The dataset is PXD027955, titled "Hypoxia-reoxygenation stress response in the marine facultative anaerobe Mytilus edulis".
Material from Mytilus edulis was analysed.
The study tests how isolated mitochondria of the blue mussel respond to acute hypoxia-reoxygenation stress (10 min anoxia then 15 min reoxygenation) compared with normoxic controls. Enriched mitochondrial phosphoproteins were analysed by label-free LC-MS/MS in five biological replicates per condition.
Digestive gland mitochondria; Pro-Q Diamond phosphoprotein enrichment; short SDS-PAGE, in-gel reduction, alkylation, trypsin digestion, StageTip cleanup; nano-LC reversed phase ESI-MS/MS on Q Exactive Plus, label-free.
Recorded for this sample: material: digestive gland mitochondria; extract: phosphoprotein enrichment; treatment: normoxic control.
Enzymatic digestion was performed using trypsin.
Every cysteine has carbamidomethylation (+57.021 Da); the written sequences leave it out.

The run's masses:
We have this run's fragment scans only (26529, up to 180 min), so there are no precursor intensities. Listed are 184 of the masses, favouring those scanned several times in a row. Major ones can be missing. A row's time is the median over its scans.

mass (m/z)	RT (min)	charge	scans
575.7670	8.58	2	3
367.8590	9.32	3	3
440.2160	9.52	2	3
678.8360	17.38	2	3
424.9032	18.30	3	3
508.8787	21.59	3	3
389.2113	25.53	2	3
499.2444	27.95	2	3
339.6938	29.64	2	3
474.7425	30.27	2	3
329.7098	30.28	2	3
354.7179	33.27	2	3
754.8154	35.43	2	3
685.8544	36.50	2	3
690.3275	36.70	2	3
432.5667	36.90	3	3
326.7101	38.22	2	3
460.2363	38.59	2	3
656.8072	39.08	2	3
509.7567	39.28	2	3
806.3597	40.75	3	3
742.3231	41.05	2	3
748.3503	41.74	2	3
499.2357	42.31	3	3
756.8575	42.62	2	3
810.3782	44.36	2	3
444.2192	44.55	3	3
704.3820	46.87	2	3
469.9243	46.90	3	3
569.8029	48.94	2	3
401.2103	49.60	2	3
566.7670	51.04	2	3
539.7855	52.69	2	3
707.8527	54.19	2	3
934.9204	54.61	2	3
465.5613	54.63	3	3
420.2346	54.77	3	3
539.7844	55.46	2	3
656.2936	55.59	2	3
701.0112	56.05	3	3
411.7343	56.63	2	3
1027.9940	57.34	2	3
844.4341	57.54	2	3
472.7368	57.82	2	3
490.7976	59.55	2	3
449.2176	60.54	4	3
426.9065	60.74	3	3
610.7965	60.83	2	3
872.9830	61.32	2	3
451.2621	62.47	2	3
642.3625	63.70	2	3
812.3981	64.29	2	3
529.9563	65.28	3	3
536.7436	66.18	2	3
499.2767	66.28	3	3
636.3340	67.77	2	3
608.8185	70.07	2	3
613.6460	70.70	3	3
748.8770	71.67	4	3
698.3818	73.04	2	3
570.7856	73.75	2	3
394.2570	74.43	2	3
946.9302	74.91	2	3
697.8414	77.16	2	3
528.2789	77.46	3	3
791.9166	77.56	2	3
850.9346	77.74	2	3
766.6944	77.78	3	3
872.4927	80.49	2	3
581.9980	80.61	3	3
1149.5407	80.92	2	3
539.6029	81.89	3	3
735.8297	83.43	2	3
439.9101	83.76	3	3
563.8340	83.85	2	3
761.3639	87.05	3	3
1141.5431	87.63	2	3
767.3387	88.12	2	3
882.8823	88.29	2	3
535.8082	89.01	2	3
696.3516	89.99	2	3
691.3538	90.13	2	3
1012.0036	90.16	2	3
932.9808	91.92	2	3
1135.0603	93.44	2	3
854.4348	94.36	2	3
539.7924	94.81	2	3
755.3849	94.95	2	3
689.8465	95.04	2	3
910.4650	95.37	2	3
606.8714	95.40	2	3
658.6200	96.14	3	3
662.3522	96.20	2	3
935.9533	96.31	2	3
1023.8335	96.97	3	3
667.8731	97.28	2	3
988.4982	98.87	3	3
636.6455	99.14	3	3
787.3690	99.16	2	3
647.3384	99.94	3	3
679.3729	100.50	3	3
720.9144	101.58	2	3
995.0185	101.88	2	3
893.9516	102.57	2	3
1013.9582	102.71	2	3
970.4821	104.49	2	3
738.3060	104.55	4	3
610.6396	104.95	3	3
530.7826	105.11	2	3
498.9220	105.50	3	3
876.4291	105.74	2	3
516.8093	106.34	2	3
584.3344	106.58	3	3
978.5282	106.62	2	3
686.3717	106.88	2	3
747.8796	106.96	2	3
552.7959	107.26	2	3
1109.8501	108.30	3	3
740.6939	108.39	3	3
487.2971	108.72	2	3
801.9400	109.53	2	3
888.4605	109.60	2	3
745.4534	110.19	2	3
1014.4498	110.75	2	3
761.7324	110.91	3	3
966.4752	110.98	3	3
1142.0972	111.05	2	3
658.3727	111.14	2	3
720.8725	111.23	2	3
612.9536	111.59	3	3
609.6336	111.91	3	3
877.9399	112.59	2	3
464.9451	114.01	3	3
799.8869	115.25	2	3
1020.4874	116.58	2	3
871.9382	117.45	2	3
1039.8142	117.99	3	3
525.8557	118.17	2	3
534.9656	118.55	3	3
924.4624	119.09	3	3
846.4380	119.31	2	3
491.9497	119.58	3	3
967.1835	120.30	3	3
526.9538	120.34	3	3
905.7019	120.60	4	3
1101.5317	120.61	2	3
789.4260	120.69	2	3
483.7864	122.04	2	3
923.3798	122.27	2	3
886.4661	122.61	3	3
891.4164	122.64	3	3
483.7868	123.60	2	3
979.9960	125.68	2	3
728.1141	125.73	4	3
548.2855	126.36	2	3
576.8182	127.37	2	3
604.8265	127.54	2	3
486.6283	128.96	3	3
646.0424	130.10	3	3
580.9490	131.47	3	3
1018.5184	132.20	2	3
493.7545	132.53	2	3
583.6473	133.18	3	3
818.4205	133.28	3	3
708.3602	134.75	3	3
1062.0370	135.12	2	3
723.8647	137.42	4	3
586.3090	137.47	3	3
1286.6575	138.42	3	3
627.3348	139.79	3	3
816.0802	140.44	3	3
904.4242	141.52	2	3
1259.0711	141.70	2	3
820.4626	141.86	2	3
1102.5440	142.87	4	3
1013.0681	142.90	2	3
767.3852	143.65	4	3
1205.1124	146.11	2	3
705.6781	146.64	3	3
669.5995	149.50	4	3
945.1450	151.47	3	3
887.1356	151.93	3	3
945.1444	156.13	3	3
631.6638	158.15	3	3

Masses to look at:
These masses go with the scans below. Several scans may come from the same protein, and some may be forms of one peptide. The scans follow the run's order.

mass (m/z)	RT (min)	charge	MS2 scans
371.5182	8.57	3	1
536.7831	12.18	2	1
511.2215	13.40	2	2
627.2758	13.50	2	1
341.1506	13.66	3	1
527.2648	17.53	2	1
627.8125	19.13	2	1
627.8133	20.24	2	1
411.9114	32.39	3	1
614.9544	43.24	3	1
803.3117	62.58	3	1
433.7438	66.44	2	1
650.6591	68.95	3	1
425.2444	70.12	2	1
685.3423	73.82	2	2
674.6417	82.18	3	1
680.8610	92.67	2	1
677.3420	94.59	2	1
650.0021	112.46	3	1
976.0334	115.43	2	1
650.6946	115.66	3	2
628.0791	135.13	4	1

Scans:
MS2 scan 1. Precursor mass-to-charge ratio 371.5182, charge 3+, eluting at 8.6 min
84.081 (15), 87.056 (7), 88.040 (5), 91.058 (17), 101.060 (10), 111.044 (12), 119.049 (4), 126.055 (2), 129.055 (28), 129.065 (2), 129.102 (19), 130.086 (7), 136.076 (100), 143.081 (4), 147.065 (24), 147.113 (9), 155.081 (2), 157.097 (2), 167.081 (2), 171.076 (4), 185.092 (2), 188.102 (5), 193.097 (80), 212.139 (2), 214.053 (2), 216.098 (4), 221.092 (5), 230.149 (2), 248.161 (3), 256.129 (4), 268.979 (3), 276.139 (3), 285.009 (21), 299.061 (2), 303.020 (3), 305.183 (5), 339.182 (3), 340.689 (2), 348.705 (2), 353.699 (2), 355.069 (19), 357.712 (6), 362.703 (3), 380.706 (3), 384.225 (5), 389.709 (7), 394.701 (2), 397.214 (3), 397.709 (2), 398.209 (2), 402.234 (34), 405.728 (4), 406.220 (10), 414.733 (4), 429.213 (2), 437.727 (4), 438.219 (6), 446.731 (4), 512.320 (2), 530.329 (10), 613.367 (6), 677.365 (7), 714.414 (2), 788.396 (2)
Marked peaks:
147.113 y1 +K
248.161 y2 +T
305.183 y3 +G
402.234 y4 +P
530.329 y5 +K
677.365 y6 +M[Oxidation]
339.182 y6^2
389.709 y7^2 +T
446.731 y8^2 +N
221.092 b2 +GY
129.102 y1-18
130.086 y1-17
230.149 y2-18
384.225 y4-18
512.320 y5-18
613.367 y6-64
714.414 y7-64
357.712 y7-64^2
380.706 y7-18^2
414.733 y8-64^2
437.727 y8-18^2
438.219 y8-17^2
193.097 a2
155.081 internal PG
188.102 internal NT-28
216.098 internal NT
256.129 internal PGT
276.139 internal M[Oxidation]K
84.081 K-17 immonium
87.056 N immonium
136.076 Y immonium
ID: GYNTM[Oxidation]KPGTK
Est. probability: 0.99
Source protein: DUOX (MEDL_49121, A0A8S3TS27)

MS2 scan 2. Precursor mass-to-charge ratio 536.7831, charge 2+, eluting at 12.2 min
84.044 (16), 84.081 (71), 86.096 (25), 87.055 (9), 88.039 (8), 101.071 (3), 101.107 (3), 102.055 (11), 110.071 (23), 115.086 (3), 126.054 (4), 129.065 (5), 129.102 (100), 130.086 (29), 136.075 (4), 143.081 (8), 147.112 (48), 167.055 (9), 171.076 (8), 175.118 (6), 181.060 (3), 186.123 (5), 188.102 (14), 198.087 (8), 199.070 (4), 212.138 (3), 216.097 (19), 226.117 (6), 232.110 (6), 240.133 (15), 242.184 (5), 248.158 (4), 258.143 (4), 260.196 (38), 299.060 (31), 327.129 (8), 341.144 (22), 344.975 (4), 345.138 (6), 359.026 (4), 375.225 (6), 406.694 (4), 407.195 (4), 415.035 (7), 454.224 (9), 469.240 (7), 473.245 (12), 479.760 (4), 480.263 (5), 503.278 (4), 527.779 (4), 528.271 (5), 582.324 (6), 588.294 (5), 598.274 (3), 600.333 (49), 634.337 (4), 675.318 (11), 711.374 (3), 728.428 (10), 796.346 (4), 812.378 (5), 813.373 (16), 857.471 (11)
Marked peaks:
147.112 y1 +K
260.196 y2 +I
375.225 y3 +D
503.278 y4 +Q
600.333 y5 +P
728.428 y6 +K
857.471 y7 +E
479.760 y8^2 +T
216.097 b2 +NT
345.138 b3 +E
813.373 b7
407.195 b7^2
129.102 y1-18
130.086 y1-17
242.184 y2-18
582.324 y5-18
198.087 b2-18
199.070 b2-17
327.129 b3-18
796.346 b7-17
87.055 a1
188.102 a2
527.779 precursor-18^2
528.271 precursor-17^2
226.117 internal PQ
240.133 internal EK-18
258.143 internal EK
341.144 internal PQD
469.240 internal KPQD
84.044 E-18 immonium
84.081 K-17 immonium
86.096 L/I immonium
88.039 D immonium
101.071 Q immonium
101.107 K immonium
102.055 E immonium
480.263 y8^2 13C
ID: NTEKPQDIK
Est. probability: 0.99
Source protein: SLC39A13 (MEDL_54145, A0A8S3UEK4)

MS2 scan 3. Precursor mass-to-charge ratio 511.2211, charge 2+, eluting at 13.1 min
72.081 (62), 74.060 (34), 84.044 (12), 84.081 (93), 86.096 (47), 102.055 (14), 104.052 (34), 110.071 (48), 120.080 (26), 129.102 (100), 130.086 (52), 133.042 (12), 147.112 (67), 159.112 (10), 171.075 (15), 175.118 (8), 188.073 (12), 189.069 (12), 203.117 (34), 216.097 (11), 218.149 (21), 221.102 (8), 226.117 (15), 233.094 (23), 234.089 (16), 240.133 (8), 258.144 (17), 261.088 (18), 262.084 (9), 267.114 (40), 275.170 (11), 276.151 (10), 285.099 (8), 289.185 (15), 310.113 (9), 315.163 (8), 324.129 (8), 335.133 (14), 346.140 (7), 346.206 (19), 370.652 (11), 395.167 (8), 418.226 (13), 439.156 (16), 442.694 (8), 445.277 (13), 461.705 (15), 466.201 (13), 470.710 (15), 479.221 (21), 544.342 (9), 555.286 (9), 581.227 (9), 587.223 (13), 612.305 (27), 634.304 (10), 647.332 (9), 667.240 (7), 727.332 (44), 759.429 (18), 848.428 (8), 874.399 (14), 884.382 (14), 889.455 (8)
Marked peaks:
147.112 y1 +K
218.149 y2 +A
289.185 y3 +A
418.226 y4 +E
555.286 y5 +H
612.305 y6 +G
727.332 y7 +D
874.399 y8 +F
129.102 y1-18
130.086 y1-17
346.140 b3-64
267.114 a2
479.221 precursor-64^2
310.113 internal DGH
324.129 internal GHE
395.167 internal GHEA
439.156 internal DGHE
84.044 E-18 immonium
84.081 K-17 immonium
102.055 E immonium
104.052 M immonium
110.071 H immonium
120.080 F immonium
ID: M[Oxidation]FDGHEAAK
Est. probability: 0.90
Source protein: AUH (MEDL_12430, A0A8S3QPT5)

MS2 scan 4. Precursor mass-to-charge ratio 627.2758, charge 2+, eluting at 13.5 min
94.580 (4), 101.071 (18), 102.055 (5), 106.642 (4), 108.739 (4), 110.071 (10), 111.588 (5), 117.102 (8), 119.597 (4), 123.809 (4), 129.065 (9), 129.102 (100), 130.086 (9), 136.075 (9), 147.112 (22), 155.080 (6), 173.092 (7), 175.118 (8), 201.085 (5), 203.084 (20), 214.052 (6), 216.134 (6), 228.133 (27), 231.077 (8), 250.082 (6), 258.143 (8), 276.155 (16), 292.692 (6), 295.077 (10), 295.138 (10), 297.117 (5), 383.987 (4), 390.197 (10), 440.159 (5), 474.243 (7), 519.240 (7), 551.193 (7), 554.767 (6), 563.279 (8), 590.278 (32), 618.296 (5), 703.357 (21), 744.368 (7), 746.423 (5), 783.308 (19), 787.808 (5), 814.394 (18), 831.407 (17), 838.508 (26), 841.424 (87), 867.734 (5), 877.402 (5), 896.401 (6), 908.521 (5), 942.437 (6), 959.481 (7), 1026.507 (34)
Marked peaks:
147.112 y1 +K
276.155 y2 +E
390.197 y3 +N
519.240 y4 +E
590.278 y5 +A
703.357 y6 +I
831.407 y7 +Q
959.481 y8 +Q
295.077 b2 +M[Oxidation]M[Oxidation]
551.193 b4 +QQ
129.102 y1-18
130.086 y1-17
258.143 y2-18
814.394 y7-17
942.437 y8-17
231.077 b2-64
101.071 Q immonium
102.055 E immonium
ID: M[Oxidation]M[Oxidation]QQIAENEK
Est. probability: 0.99
Source protein: Uncharacterized protein (MEDL_63220, A0A8S3V9R3)

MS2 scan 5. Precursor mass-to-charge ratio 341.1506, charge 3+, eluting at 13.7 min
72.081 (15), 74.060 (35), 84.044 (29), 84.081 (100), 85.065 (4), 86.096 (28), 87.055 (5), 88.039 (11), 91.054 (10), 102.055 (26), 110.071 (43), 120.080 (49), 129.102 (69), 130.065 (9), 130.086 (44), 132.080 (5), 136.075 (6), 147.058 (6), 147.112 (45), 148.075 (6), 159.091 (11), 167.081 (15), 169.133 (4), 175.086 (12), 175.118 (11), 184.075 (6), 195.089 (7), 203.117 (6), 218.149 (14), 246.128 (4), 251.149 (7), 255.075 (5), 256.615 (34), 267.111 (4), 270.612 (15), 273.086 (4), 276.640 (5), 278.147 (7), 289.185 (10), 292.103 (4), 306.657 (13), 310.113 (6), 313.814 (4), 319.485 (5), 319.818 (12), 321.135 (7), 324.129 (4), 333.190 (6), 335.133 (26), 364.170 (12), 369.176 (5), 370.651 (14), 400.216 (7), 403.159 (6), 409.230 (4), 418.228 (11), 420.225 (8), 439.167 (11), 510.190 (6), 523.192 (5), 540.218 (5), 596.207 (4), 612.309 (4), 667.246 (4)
Same neutral mass as scan 3, in a different charge state. The peaks in common include scan 3's y1, y2, y3, y4 and y6.
Marked peaks:
147.112 y1 +K
74.060 y1^2
218.149 y2 +A
289.185 y3 +A
418.228 y4 +E
278.147 y5^2 +H
612.309 y6 +G
306.657 y6^2
364.170 y7^2 +D
129.102 y1-18
130.086 y1-17
400.216 y4-18
403.159 b4-64
540.218 b5-64
319.818 precursor-64^3
310.113 internal DGH
324.129 internal GHE
84.044 E-18 immonium
84.081 K-17 immonium
88.039 D immonium
102.055 E immonium
110.071 H immonium
120.080 F immonium
ID: M[Oxidation]FDGHEAAK
Est. probability: 0.99
Source protein: AUH (MEDL_12430, A0A8S3QPT5)

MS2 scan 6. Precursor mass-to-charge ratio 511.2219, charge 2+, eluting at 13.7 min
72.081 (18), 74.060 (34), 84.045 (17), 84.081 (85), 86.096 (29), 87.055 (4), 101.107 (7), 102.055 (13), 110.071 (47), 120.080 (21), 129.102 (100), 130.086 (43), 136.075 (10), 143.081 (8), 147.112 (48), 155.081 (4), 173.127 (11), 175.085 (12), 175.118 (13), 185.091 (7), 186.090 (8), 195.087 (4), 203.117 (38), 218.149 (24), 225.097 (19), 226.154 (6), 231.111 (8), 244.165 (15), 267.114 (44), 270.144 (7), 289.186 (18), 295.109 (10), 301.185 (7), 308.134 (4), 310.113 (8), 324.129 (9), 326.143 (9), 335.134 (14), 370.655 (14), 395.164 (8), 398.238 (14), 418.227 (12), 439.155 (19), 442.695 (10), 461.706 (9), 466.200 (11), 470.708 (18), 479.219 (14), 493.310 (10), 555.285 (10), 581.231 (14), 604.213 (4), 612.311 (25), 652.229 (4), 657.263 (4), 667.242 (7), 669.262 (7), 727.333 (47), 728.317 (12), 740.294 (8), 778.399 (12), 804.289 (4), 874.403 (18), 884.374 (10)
The same neutral mass as scan 5, at another charge and at about the same time. Shared peaks include scan 5's y1, y2, y3, y4 and y6.
Marked peaks:
147.112 y1 +K
218.149 y2 +A
289.186 y3 +A
418.227 y4 +E
555.285 y5 +H
612.311 y6 +G
727.333 y7 +D
874.403 y8 +F
295.109 b2 +M[Oxidation]F
604.213 b5 +DGH
804.289 b7 +EA
129.102 y1-18
130.086 y1-17
231.111 b2-64
669.262 b6-64
740.294 b7-64
267.114 a2
479.219 precursor-64^2
310.113 internal DGH
324.129 internal GHE
395.164 internal GHEA
439.155 internal DGHE
84.045 E-18 immonium
84.081 K-17 immonium
101.107 K immonium
102.055 E immonium
110.071 H immonium
120.080 F immonium
ID: M[Oxidation]FDGHEAAK
Est. probability: 0.99
Source protein: AUH (MEDL_12430, A0A8S3QPT5)

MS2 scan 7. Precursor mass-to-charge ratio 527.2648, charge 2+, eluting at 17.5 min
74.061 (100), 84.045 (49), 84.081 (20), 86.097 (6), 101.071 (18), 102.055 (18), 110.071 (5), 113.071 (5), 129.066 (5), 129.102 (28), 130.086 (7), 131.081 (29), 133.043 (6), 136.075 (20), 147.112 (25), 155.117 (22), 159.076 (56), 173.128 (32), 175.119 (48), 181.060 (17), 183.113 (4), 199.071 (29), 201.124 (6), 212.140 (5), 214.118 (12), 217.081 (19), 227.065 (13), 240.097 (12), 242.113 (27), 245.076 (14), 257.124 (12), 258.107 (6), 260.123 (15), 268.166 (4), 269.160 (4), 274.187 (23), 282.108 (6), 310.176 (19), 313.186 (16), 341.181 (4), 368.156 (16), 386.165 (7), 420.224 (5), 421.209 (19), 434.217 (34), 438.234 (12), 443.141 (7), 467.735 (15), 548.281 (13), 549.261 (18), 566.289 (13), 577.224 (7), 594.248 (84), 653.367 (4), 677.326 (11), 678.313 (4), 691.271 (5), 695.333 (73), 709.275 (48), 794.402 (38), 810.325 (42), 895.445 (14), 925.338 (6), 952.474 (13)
Marked peaks:
147.112 y1 +K
310.176 y2 +Y
438.234 y3 +Q
566.289 y4 +Q
695.333 y5 +E
794.402 y6 +V
895.445 y7 +T
952.474 y8 +G
159.076 b2 +TG
260.123 b3 +T
129.102 y1-18
130.086 y1-17
420.224 y3-18
421.209 y3-17
548.281 y4-18
549.261 y4-17
677.326 y5-18
678.313 y5-17
467.735 y8-18^2
242.113 b3-18
341.181 b4-18
74.061 a1
131.081 a2
173.128 internal TV-28
183.113 internal TV-18
201.124 internal TV
240.097 internal EQ-18
257.124 internal QQ
258.107 internal EQ
368.156 internal EQQ-18
386.165 internal EQQ
84.045 E-18 immonium
84.081 K-17 immonium
101.071 Q immonium
102.055 E immonium
136.075 Y immonium
ID: TGTVEQQYK
Est. probability: 0.99
Source protein: SLC39A13 (MEDL_54145, A0A8S3UEK4)
Likely co-fragmented peptide: EDTDCCVR, charge 2, m/z 527.70; its peaks: y1 175.119, b2 245.076, y2 274.187, y3 434.217, y4 594.248, y5 709.275, y6 810.325

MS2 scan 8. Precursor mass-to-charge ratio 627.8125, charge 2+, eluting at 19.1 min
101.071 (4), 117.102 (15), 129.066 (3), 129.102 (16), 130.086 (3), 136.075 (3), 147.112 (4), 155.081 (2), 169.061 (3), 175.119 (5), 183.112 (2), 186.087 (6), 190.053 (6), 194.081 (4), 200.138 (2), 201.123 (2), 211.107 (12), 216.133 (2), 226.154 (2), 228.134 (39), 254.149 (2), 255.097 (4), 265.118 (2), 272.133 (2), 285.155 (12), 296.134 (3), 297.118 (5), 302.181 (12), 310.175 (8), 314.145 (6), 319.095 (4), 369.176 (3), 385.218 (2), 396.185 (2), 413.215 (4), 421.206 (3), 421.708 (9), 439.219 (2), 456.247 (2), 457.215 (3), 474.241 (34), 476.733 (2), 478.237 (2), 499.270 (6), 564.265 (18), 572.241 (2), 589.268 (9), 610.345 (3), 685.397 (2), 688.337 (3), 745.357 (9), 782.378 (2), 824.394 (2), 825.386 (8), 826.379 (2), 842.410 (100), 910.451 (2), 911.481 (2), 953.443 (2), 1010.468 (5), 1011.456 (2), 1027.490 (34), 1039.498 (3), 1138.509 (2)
Marked peaks:
175.119 y1 +R
474.241 y4 +GQN
589.268 y5 +N[Deamidated]
688.337 y6 +V
745.357 y7 +G
842.410 y8 +P
421.708 y8^2
1027.490 y10 +GQ
228.134 b2 +VQ
285.155 b3 +G
413.215 b4 +Q
272.133 y2-17
457.215 y4-17
572.241 y5-17
825.386 y8-17
953.443 y9-17
1010.468 y10-17
211.107 b2-17
396.185 b4-17
200.138 a2
385.218 a4
155.081 internal PG
186.087 internal QG
254.149 internal PGV
314.145 internal QGQ
369.176 internal PGVN[Deamidated]
101.071 Q immonium
ID: VQGQPGVN[Deamidated]GQNR
Est. probability: 0.99
Source protein: DUOX (MEDL_49121, A0A8S3TS27)

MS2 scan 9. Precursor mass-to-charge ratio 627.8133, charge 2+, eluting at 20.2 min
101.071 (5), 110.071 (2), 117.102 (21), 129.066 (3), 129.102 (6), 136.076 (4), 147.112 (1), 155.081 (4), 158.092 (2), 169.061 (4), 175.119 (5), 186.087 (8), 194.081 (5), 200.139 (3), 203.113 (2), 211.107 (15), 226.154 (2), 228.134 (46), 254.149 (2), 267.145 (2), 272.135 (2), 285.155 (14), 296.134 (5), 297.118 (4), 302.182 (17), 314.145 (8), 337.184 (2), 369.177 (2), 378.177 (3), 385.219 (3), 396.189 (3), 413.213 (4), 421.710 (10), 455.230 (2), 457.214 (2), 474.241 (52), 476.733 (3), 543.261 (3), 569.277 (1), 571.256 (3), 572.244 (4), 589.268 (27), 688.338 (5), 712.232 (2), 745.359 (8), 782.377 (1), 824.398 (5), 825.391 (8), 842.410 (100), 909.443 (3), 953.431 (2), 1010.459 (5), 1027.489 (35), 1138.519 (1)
Same precursor as scan 8. The peaks in common include that scan's y1, y4, y5, y6, y7, y8, y8^2 and y10.
Marked peaks:
175.119 y1 +R
474.241 y4 +GQN
589.268 y5 +N[Deamidated]
688.338 y6 +V
745.359 y7 +G
842.410 y8 +P
421.710 y8^2
1027.489 y10 +GQ
228.134 b2 +VQ
285.155 b3 +G
413.213 b4 +Q
158.092 y1-17
272.135 y2-17
457.214 y4-17
572.244 y5-17
825.391 y8-17
1010.459 y10-17
1138.519 y11-17
211.107 b2-17
267.145 b3-18
396.189 b4-17
200.139 a2
385.219 a4
155.081 internal PG
186.087 internal QG
254.149 internal PGV
314.145 internal QGQ
369.177 internal PGVN[Deamidated]
101.071 Q immonium
ID: VQGQPGVN[Deamidated]GQNR
Est. probability: 0.99
Source protein: DUOX (MEDL_49121, A0A8S3TS27)

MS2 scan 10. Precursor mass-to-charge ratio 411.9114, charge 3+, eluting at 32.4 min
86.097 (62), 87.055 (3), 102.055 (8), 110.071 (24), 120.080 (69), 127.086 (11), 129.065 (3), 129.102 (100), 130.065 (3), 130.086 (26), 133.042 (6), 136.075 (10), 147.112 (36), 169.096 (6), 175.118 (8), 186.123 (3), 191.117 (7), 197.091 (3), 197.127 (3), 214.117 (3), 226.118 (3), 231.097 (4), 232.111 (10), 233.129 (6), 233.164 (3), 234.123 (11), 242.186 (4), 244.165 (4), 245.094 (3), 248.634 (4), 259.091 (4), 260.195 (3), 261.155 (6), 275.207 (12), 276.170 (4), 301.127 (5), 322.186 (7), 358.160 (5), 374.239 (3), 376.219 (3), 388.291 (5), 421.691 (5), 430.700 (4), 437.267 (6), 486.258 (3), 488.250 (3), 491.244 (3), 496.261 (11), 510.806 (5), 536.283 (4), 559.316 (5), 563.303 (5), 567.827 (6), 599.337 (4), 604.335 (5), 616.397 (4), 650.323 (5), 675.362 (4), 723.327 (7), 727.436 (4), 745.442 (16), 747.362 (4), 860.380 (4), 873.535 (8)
Marked peaks:
147.112 y1 +K
275.207 y2 +K
388.291 y3 +I
616.397 y5 +EV
745.442 y6 +E
873.535 y7 +K
437.267 y7^2
510.806 y8^2 +F
567.827 y9^2 +N
214.117 b2 +VN
747.362 b6
129.102 y1-18
130.086 y1-17
727.436 y6-18
559.316 y9-17^2
197.091 b2-17
186.123 a2
231.097 internal EE-28
242.186 internal IK
259.091 internal EE
276.170 internal FK
358.160 internal EEV
86.097 L/I immonium
87.055 N immonium
102.055 E immonium
120.080 F immonium
ID: VNFKEEVIKK
Est. probability: 0.99
Source protein: DUOX (MEDL_49121, A0A8S3TS27)

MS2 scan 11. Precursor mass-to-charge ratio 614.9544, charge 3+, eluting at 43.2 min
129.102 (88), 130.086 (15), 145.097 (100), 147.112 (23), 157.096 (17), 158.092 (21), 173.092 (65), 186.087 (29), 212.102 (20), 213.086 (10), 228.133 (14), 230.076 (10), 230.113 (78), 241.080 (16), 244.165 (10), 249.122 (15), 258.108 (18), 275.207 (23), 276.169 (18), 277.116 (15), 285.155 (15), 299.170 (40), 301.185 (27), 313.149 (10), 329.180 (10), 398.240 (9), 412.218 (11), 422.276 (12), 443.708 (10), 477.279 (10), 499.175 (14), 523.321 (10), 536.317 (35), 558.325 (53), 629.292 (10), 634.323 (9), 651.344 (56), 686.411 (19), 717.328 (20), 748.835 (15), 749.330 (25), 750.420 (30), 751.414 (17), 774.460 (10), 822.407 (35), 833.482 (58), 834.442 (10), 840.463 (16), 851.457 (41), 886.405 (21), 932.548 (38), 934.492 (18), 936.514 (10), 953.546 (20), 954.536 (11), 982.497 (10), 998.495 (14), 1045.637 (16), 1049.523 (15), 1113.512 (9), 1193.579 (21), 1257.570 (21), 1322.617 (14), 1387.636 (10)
Marked peaks:
147.112 y1 +K
275.207 y2 +K
422.276 y3 +F
536.317 y4 +N
651.344 y5 +D
851.457 y7 +TV
998.495 y8 +M[Oxidation]
1113.512 y9 +D
1257.570 y11 +GS
629.292 y11^2
173.092 b2 +TA
230.113 b3 +G
329.180 b4 +V
129.102 y1-18
130.086 y1-17
634.323 y5-17
934.492 y8-64
1049.523 y9-64
1193.579 y11-64
1322.617 y12-64
748.835 y13-18^2
749.330 y13-17^2
212.102 b3-18
145.097 a2
301.185 a4
157.096 internal GV
228.133 internal VQ
230.076 internal DN
258.108 internal QE
276.169 internal FK
285.155 internal GVQ
ID: TAGVQEGSDM[Oxidation]TVDNFKK
Est. probability: 0.99
Source protein: DUOX (MEDL_49121, A0A8S3TS27)

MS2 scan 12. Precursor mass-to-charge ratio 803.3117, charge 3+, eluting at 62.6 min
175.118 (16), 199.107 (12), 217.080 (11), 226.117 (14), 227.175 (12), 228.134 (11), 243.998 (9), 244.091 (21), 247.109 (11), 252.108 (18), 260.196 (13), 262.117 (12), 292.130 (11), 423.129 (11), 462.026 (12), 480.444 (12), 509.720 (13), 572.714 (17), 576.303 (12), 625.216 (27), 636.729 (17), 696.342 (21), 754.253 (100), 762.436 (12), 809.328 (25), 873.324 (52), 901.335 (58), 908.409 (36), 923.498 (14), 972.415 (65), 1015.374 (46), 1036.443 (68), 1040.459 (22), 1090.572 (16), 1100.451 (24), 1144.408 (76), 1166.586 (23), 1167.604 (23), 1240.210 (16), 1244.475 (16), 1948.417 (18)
Marked peaks: no ion series assigned
ID: unidentified

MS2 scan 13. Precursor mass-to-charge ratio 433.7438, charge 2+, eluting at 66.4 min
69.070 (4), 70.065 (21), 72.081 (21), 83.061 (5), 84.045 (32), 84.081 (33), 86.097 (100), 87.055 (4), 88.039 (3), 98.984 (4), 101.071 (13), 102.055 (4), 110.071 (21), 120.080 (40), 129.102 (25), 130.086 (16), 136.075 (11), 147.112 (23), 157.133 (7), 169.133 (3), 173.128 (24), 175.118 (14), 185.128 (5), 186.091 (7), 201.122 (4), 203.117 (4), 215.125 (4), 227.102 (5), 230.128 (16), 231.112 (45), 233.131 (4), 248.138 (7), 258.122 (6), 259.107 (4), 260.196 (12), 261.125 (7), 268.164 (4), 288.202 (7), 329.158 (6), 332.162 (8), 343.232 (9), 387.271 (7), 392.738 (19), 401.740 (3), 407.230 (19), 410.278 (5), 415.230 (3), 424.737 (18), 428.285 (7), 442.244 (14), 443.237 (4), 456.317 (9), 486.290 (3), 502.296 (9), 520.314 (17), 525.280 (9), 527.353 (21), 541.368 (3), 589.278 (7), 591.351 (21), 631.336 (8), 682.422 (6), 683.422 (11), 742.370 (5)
Marked peaks:
147.112 y1 +K
260.196 y2 +I
407.230 y3 +M[Oxidation]
520.314 y4 +L
591.351 y5 +A
129.102 y1-18
130.086 y1-17
343.232 y3-64
456.317 y4-64
527.353 y5-64
258.122 b2-18
259.107 b2-17
329.158 b3-18
442.244 b4-18
589.278 b5-18
101.071 a1
248.138 a2
424.737 precursor-18^2
332.162 internal ALM[Oxidation]
84.045 Q-17 immonium
84.081 K-17 immonium
86.097 L/I immonium
120.080 F immonium
ID: QFALM[Oxidation]IK
Est. probability: 0.99
Source protein: DUOX (MEDL_49121, A0A8S3TS27)

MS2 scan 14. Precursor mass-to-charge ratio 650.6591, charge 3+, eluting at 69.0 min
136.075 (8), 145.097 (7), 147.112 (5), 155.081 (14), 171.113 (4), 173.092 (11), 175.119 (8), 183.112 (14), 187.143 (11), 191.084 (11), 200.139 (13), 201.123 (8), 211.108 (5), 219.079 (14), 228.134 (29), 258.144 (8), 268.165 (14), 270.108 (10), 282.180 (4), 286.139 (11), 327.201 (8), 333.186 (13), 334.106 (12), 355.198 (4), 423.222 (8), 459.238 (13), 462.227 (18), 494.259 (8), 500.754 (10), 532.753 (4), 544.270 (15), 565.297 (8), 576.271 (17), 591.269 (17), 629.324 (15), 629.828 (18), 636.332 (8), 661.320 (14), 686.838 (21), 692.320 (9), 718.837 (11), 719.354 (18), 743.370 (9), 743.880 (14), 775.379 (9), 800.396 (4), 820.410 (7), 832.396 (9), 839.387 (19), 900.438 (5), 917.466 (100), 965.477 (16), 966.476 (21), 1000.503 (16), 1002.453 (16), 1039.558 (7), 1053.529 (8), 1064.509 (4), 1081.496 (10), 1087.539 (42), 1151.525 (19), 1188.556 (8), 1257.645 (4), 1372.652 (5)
Marked peaks:
175.119 y1 +R
333.186 y3 +GT
462.227 y4 +E
591.269 y5 +E
820.410 y7 +TK
917.466 y8 +P
459.238 y8^2
1064.509 y9 +M[Oxidation]
532.753 y9^2
1151.525 y10 +S
576.271 y10^2
661.320 y12^2 +GI
718.837 y13^2 +D
775.379 y14^2 +L
832.396 y15^2 +N
173.092 b2 +AT
900.438 y8-17
1000.503 y9-64
500.754 y9-64^2
1087.539 y10-64
544.270 y10-64^2
1257.645 y12-64
629.324 y12-64^2
686.838 y13-64^2
800.396 y15-64^2
155.081 b2-18
268.165 b3-18
145.097 a2
258.144 internal GIS
286.139 internal LDG
327.201 internal PTK
629.828 y12-64^2 13C
ID: ATLNLDGISM[Oxidation]PTKEEGTR picked at isotope +1
Est. probability: 0.99
Source protein: DUOX (MEDL_49121, A0A8S3TS27)

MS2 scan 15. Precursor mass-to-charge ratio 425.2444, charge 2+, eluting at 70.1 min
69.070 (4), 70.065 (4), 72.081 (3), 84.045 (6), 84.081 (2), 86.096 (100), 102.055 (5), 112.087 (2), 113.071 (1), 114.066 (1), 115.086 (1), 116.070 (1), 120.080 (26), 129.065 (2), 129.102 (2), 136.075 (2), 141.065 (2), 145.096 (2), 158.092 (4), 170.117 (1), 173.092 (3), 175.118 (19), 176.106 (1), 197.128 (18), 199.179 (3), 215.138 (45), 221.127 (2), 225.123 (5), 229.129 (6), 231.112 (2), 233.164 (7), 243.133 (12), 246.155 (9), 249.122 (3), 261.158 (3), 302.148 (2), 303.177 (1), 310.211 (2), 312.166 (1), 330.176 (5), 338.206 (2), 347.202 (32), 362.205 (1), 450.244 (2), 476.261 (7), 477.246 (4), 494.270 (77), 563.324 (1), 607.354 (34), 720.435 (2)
Marked peaks:
175.118 y1 +R
246.155 y2 +A
347.202 y3 +T
494.270 y4 +F
607.354 y5 +I
720.435 y6 +L
243.133 b2 +EL
158.092 y1-17
229.129 y2-17
330.176 y3-17
476.261 y4-18
477.246 y4-17
225.123 b2-18
338.206 b3-18
102.055 a1
215.138 a2
145.096 internal TA-28
173.092 internal TA
221.127 internal FT-28
231.112 internal FT-18
233.164 internal IF-28
249.122 internal FT
261.158 internal IF
362.205 internal IFT
84.045 E-18 immonium
86.096 L/I immonium
112.087 R-17 immonium
120.080 F immonium
ID: ELIFTAR
Est. probability: 0.99
Source protein: AUH (MEDL_12430, A0A8S3QPT5)

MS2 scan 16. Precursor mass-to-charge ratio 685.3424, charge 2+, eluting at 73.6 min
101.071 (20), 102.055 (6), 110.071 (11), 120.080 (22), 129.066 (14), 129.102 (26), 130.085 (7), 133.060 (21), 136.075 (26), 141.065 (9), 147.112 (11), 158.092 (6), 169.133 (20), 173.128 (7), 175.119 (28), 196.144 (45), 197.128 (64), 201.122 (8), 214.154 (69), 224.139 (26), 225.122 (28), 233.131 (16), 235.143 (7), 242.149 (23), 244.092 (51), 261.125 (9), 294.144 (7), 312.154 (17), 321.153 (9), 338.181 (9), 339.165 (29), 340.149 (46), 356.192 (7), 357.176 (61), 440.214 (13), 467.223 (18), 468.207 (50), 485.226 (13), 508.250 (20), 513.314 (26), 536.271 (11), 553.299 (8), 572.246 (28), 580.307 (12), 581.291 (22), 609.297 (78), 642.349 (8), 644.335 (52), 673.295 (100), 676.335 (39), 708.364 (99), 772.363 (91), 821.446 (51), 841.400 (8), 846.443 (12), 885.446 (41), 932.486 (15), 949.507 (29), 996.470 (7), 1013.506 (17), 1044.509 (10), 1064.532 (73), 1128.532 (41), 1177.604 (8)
Marked peaks:
175.119 y1 +R
338.181 y2 +Y
572.246 y4 +SM[Oxidation]
673.295 y5 +T
772.363 y6 +V
885.446 y7 +L
1013.506 y8 +Q
1128.532 y9 +D
242.149 b2 +QL
357.176 b3 +D
158.092 y1-17
321.153 y2-17
508.250 y4-64
609.297 y5-64
708.364 y6-64
821.446 y7-64
949.507 y8-64
996.470 y8-17
1064.532 y9-64
224.139 b2-18
225.122 b2-17
339.165 b3-18
340.149 b3-17
467.223 b4-18
468.207 b4-17
580.307 b5-18
581.291 b5-17
101.071 a1
214.154 a2
676.335 precursor-18^2
173.128 internal VT-28
201.122 internal VT
244.092 internal DQ
136.075 Y immonium
ID: QLDQLVTSM[Oxidation]YR
Est. probability: 0.99
Source protein: DUOX (MEDL_49121, A0A8S3TS27)

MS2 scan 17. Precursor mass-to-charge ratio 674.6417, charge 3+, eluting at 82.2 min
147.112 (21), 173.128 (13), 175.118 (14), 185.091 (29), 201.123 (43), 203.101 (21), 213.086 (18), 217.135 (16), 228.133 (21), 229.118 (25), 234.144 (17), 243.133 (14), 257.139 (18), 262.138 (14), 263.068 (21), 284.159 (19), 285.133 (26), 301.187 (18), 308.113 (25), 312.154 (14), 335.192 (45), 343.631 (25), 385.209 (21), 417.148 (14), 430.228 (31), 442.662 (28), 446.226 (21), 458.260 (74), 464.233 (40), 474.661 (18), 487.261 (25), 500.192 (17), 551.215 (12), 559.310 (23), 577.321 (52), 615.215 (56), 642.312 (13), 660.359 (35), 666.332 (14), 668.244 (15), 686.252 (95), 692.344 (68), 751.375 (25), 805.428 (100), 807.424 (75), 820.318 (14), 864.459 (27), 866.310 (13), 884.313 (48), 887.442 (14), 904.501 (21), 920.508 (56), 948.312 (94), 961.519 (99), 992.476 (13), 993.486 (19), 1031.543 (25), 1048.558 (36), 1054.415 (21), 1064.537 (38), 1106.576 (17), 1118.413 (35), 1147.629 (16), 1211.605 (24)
Marked peaks:
147.112 y1 +K
234.144 y2 +S
335.192 y3 +T
464.233 y4 +E
577.321 y5 +I
692.344 y6 +D
805.428 y7 +L
904.501 y8 +V
961.519 y9 +G
500.192 b4
615.215 b5 +D
308.113 b5^2
686.252 b6 +A
343.631 b6^2
417.148 b7^2 +M[Oxidation]
948.312 b8 +D
474.661 b8^2
1118.413 b10 +LG
446.226 y4-18
559.310 y5-18
551.215 b5-64
668.244 b6-18
884.313 b8-64
201.123 internal DL-28
229.118 internal DL
243.133 internal IE
263.068 internal M[Oxidation]D
385.209 internal DLGV
ID: HTNM[Oxidation]DAM[Oxidation]DLGVLDIETSK
Est. probability: 0.99
Source protein: DUOX (MEDL_49121, A0A8S3TS27)

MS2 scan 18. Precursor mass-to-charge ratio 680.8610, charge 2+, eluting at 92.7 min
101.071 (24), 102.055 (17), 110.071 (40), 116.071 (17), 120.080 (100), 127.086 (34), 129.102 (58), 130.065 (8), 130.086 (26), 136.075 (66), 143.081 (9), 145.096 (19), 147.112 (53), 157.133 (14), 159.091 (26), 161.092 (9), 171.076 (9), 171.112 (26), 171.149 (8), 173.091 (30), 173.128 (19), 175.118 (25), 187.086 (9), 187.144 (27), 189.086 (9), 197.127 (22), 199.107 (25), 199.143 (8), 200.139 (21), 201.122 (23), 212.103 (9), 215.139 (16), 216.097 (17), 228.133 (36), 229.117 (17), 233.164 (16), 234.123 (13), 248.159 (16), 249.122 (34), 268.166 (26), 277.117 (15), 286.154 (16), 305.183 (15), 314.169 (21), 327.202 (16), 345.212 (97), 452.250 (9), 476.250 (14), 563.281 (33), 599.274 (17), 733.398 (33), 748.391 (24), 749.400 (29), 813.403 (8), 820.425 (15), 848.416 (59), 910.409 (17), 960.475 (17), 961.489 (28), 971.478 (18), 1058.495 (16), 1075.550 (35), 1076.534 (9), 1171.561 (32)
Marked peaks:
147.112 y1 +K
248.159 y2 +T
345.212 y3 +P
476.250 y4 +M
563.281 y5 +S
733.398 y7 +GI
848.416 y8 +D
961.489 y9 +L
1075.550 y10 +N
173.091 b2 +AT
129.102 y1-18
130.086 y1-17
327.202 y3-18
268.166 b3-18
145.096 a2
ID: ATLNLDGISMPTK
Est. probability: 0.99
Source protein: DUOX (MEDL_49121, A0A8S3TS27)

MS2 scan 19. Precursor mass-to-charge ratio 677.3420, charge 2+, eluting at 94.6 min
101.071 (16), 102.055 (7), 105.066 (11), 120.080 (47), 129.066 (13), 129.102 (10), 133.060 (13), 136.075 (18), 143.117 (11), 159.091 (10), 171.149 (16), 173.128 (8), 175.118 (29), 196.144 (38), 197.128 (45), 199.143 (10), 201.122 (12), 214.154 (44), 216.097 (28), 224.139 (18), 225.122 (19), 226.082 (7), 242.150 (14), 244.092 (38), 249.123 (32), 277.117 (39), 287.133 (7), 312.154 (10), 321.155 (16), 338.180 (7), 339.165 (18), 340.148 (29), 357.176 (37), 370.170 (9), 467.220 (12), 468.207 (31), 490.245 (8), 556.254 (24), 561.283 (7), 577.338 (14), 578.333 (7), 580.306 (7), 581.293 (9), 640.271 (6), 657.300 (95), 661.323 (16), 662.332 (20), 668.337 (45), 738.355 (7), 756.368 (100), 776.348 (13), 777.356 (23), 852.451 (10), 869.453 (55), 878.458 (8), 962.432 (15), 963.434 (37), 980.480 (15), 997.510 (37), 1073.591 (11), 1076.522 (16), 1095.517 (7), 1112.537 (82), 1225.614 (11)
Compared with scan 16, the neutral mass is about 16.00 Da lighter. Shared peaks include that scan's b2, b3, y1 and y2. Moved by the same mass: scan 16's y4 to 556.254, y5 to 657.300, y6 to 756.368, y7 to 869.453, y8 to 997.510.
Marked peaks:
175.118 y1 +R
338.180 y2 +Y
556.254 y4 +SM
657.300 y5 +T
756.368 y6 +V
869.453 y7 +L
997.510 y8 +Q
1112.537 y9 +D
1225.614 y10 +L
242.150 b2 +QL
357.176 b3 +D
321.155 y2-17
640.271 y5-17
738.355 y6-18
370.170 y6-17^2
980.480 y8-17
1095.517 y9-17
224.139 b2-18
225.122 b2-17
339.165 b3-18
340.148 b3-17
467.220 b4-18
468.207 b4-17
580.306 b5-18
581.293 b5-17
101.071 a1
214.154 a2
668.337 precursor-18^2
173.128 internal VT-28
201.122 internal VT
216.097 internal DQ-28
244.092 internal DQ
136.075 Y immonium
ID: QLDQLVTSMYR
Est. probability: 0.99
Source protein: DUOX (MEDL_49121, A0A8S3TS27)

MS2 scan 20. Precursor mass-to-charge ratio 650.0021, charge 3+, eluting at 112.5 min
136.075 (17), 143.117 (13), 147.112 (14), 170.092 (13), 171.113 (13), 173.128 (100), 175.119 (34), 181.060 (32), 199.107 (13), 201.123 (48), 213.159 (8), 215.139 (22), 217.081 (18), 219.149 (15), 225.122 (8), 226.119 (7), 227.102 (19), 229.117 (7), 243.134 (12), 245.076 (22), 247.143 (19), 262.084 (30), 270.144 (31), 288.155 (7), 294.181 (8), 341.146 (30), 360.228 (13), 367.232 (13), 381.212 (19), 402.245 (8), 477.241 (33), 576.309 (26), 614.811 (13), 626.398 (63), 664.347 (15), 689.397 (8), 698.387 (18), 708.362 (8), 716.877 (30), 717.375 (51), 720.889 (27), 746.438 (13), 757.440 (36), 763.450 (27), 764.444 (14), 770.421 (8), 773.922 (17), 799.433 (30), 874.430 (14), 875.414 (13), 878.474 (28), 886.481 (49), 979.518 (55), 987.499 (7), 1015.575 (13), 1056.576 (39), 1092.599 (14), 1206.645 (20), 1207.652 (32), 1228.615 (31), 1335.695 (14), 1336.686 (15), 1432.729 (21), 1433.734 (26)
Marked peaks:
147.112 y1 +K
294.181 y2 +F
381.212 y3 +S
698.387 y6 +GFI
799.433 y7 +T
1228.615 y11
614.811 y11^2
664.347 y12^2 +V
720.889 y13^2 +L
770.421 y14^2 +V
262.084 b2 +NM[Oxidation]
ID: NM[Oxidation]FVLVDADKTGFISFK
Est. probability: 0.90
Source protein: DUOX (MEDL_49121, A0A8S3TS27)

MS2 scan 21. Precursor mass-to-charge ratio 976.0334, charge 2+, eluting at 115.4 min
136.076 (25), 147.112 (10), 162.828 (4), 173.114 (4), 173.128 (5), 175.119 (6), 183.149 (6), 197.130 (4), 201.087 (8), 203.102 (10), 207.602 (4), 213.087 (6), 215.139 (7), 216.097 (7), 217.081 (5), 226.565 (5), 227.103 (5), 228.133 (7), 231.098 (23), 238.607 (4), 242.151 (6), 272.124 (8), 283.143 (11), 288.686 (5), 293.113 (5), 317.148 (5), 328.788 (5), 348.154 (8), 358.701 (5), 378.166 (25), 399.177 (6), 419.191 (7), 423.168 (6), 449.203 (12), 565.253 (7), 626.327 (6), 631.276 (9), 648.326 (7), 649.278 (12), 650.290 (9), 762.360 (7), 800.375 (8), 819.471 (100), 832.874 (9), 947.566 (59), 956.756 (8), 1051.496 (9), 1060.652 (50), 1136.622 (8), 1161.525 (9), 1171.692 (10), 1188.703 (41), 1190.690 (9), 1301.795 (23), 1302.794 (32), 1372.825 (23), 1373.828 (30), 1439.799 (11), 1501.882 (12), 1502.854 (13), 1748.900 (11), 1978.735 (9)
Marked peaks:
175.119 y1 +R
819.471 y7
947.566 y8 +K
1060.652 y9 +L
1188.703 y10 +Q
1301.795 y11 +L
1372.825 y12 +A
1501.882 y13 +E
231.098 b2 +TE
378.166 b3 +F
449.203 b4 +A
649.278 b6 +EA
762.360 b7 +L
1171.692 y10-17
213.087 b2-18
631.276 b6-18
203.102 a2
201.087 internal AE
242.151 internal LQ
272.124 internal AEA
348.154 internal EFA
419.191 internal FAEA
1302.794 y11 13C
1373.828 y12 13C
ID: TEFAEALQLKPTSLFVR picked at isotope +1
Est. probability: 0.90
Source protein: DUOX (MEDL_49121, A0A8S3TS27)

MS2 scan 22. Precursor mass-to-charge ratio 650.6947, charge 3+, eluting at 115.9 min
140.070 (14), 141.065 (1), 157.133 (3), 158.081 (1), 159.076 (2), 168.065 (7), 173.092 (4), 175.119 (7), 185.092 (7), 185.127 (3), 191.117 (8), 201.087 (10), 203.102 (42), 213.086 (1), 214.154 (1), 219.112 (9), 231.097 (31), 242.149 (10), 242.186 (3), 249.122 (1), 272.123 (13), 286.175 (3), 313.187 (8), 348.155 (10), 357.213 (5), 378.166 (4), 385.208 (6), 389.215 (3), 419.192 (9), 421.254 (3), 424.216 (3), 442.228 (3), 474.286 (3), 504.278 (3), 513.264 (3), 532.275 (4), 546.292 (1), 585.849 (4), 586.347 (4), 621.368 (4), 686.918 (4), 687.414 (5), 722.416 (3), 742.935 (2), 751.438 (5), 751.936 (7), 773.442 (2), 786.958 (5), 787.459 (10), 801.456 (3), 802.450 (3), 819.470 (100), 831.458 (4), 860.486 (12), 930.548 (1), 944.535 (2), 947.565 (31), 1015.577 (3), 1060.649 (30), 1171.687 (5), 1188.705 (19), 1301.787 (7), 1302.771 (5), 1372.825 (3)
Marked peaks:
175.119 y1 +R
421.254 y3 +FV
621.368 y5 +SL
722.416 y6 +T
819.470 y7 +P
947.565 y8 +K
474.286 y8^2
1060.649 y9 +L
1188.705 y10 +Q
1301.787 y11 +L
1372.825 y12 +A
686.918 y12^2
751.438 y13^2 +E
786.958 y14^2 +A
860.486 y15^2 +F
231.097 b2 +TE
378.166 b3 +F
801.456 y7-18
802.450 y7-17
1171.687 y10-17
585.849 y10-18^2
586.347 y10-17^2
213.086 b2-18
203.102 a2
157.133 internal AL-28
173.092 internal AE-28
185.127 internal AL
191.117 internal FA-28
201.087 internal AE
214.154 internal LQ-28
219.112 internal FA
242.149 internal LQ
242.186 internal LK
272.123 internal AEA
313.187 internal ALQ
348.155 internal EFA
385.208 internal AEAL
419.192 internal FAEA
442.228 internal EALQ
546.292 internal PTSLF
687.414 y12^2 13C
751.936 y13^2 13C
ID: TEFAEALQLKPTSLFVR
Est. probability: 0.99
Source protein: DUOX (MEDL_49121, A0A8S3TS27)

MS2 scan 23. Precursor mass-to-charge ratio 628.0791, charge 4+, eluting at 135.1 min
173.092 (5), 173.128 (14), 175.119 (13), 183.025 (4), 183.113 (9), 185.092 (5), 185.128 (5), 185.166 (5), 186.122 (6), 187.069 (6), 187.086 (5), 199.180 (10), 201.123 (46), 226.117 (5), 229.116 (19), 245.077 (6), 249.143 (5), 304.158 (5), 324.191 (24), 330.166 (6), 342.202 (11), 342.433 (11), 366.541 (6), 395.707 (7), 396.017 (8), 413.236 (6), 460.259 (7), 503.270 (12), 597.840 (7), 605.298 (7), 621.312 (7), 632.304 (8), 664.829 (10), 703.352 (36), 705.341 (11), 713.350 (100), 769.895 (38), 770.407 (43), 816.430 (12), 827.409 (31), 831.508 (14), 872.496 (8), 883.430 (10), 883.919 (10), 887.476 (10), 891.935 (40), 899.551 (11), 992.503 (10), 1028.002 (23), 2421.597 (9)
Marked peaks:
175.119 y1 +R
304.158 y2 +E
460.259 y3 +R
621.312 y9^2
664.829 y10^2 +S
713.350 y11^2 +P
769.895 y12^2 +L
827.409 y13^2 +D
891.935 y14^2 +E
229.116 b2 +EV
342.202 b3 +I
883.430 y14-17^2
324.191 b3-18
201.123 a2
173.092 internal AT
185.092 internal PS
185.128 internal LA
245.077 internal ED
330.166 internal TVE
ID: EVILATVEDLPSWVHFPDRER picked at isotope +1
Est. probability: 0.99
Source protein: Uncharacterized protein (MEDL_63220, A0A8S3V9R3)

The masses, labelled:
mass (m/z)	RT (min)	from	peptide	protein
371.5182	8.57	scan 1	GYNTM[Oxidation]KPGTK	DUOX (A0A8S3TS27)
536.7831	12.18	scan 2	NTEKPQDIK	SLC39A13 (A0A8S3UEK4)
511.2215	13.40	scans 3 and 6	M[Oxidation]FDGHEAAK	AUH (A0A8S3QPT5)
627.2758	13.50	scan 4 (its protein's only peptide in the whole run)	M[Oxidation]M[Oxidation]QQIAENEK	Uncharacterized protein (A0A8S3V9R3) (rests on one peptide)
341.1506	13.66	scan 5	M[Oxidation]FDGHEAAK	AUH (A0A8S3QPT5)
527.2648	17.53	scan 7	TGTVEQQYK	SLC39A13 (A0A8S3UEK4)
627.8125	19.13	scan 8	VQGQPGVN[Deamidated]GQNR	DUOX (A0A8S3TS27)
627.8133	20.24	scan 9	VQGQPGVN[Deamidated]GQNR	DUOX (A0A8S3TS27)
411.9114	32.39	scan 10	VNFKEEVIKK	DUOX (A0A8S3TS27)
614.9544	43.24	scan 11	TAGVQEGSDM[Oxidation]TVDNFKK	DUOX (A0A8S3TS27)
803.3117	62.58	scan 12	unknown	-
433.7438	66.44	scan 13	QFALM[Oxidation]IK	DUOX (A0A8S3TS27)
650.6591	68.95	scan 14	ATLNLDGISM[Oxidation]PTKEEGTR picked at isotope +1	DUOX (A0A8S3TS27)
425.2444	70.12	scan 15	ELIFTAR	AUH (A0A8S3QPT5)
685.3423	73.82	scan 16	QLDQLVTSM[Oxidation]YR	DUOX (A0A8S3TS27)
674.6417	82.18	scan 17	HTNM[Oxidation]DAM[Oxidation]DLGVLDIETSK	DUOX (A0A8S3TS27)
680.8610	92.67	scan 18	ATLNLDGISMPTK	DUOX (A0A8S3TS27)
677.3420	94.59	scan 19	QLDQLVTSMYR	DUOX (A0A8S3TS27)
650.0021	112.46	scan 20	NM[Oxidation]FVLVDADKTGFISFK	DUOX (A0A8S3TS27)
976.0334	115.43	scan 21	TEFAEALQLKPTSLFVR picked at isotope +1	DUOX (A0A8S3TS27)
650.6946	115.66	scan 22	TEFAEALQLKPTSLFVR	DUOX (A0A8S3TS27)
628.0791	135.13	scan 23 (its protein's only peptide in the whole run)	EVILATVEDLPSWVHFPDRER picked at isotope +1	Uncharacterized protein (A0A8S3V9R3) (rests on one peptide)

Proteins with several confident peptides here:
- Scans 1, 8, 9, 10, 11, 13, 14, 16, 17, 18, 19, 20, 21 and 22: 11 peptides of DUOX (MEDL_49121, A0A8S3TS27). These scans cover residues 45-56, 269-278, 304-321, 331-364, 401-407, 421-448, 462-479 and 496-505 of its 1052 residues.
- Scans 2 and 7: 2 peptides of SLC39A13 (MEDL_54145, A0A8S3UEK4). These scans cover residues 140-148 and 161-169 of its 317 residues.
- Scans 3, 5, 6 and 15: 2 peptides of AUH (MEDL_12430, A0A8S3QPT5). These scans cover residues 275-290 of its 362 residues.
- Scans 4 and 23: 2 peptides of Uncharacterized protein (MEDL_63220, A0A8S3V9R3). These scans cover residues 76-106 of its 348 residues.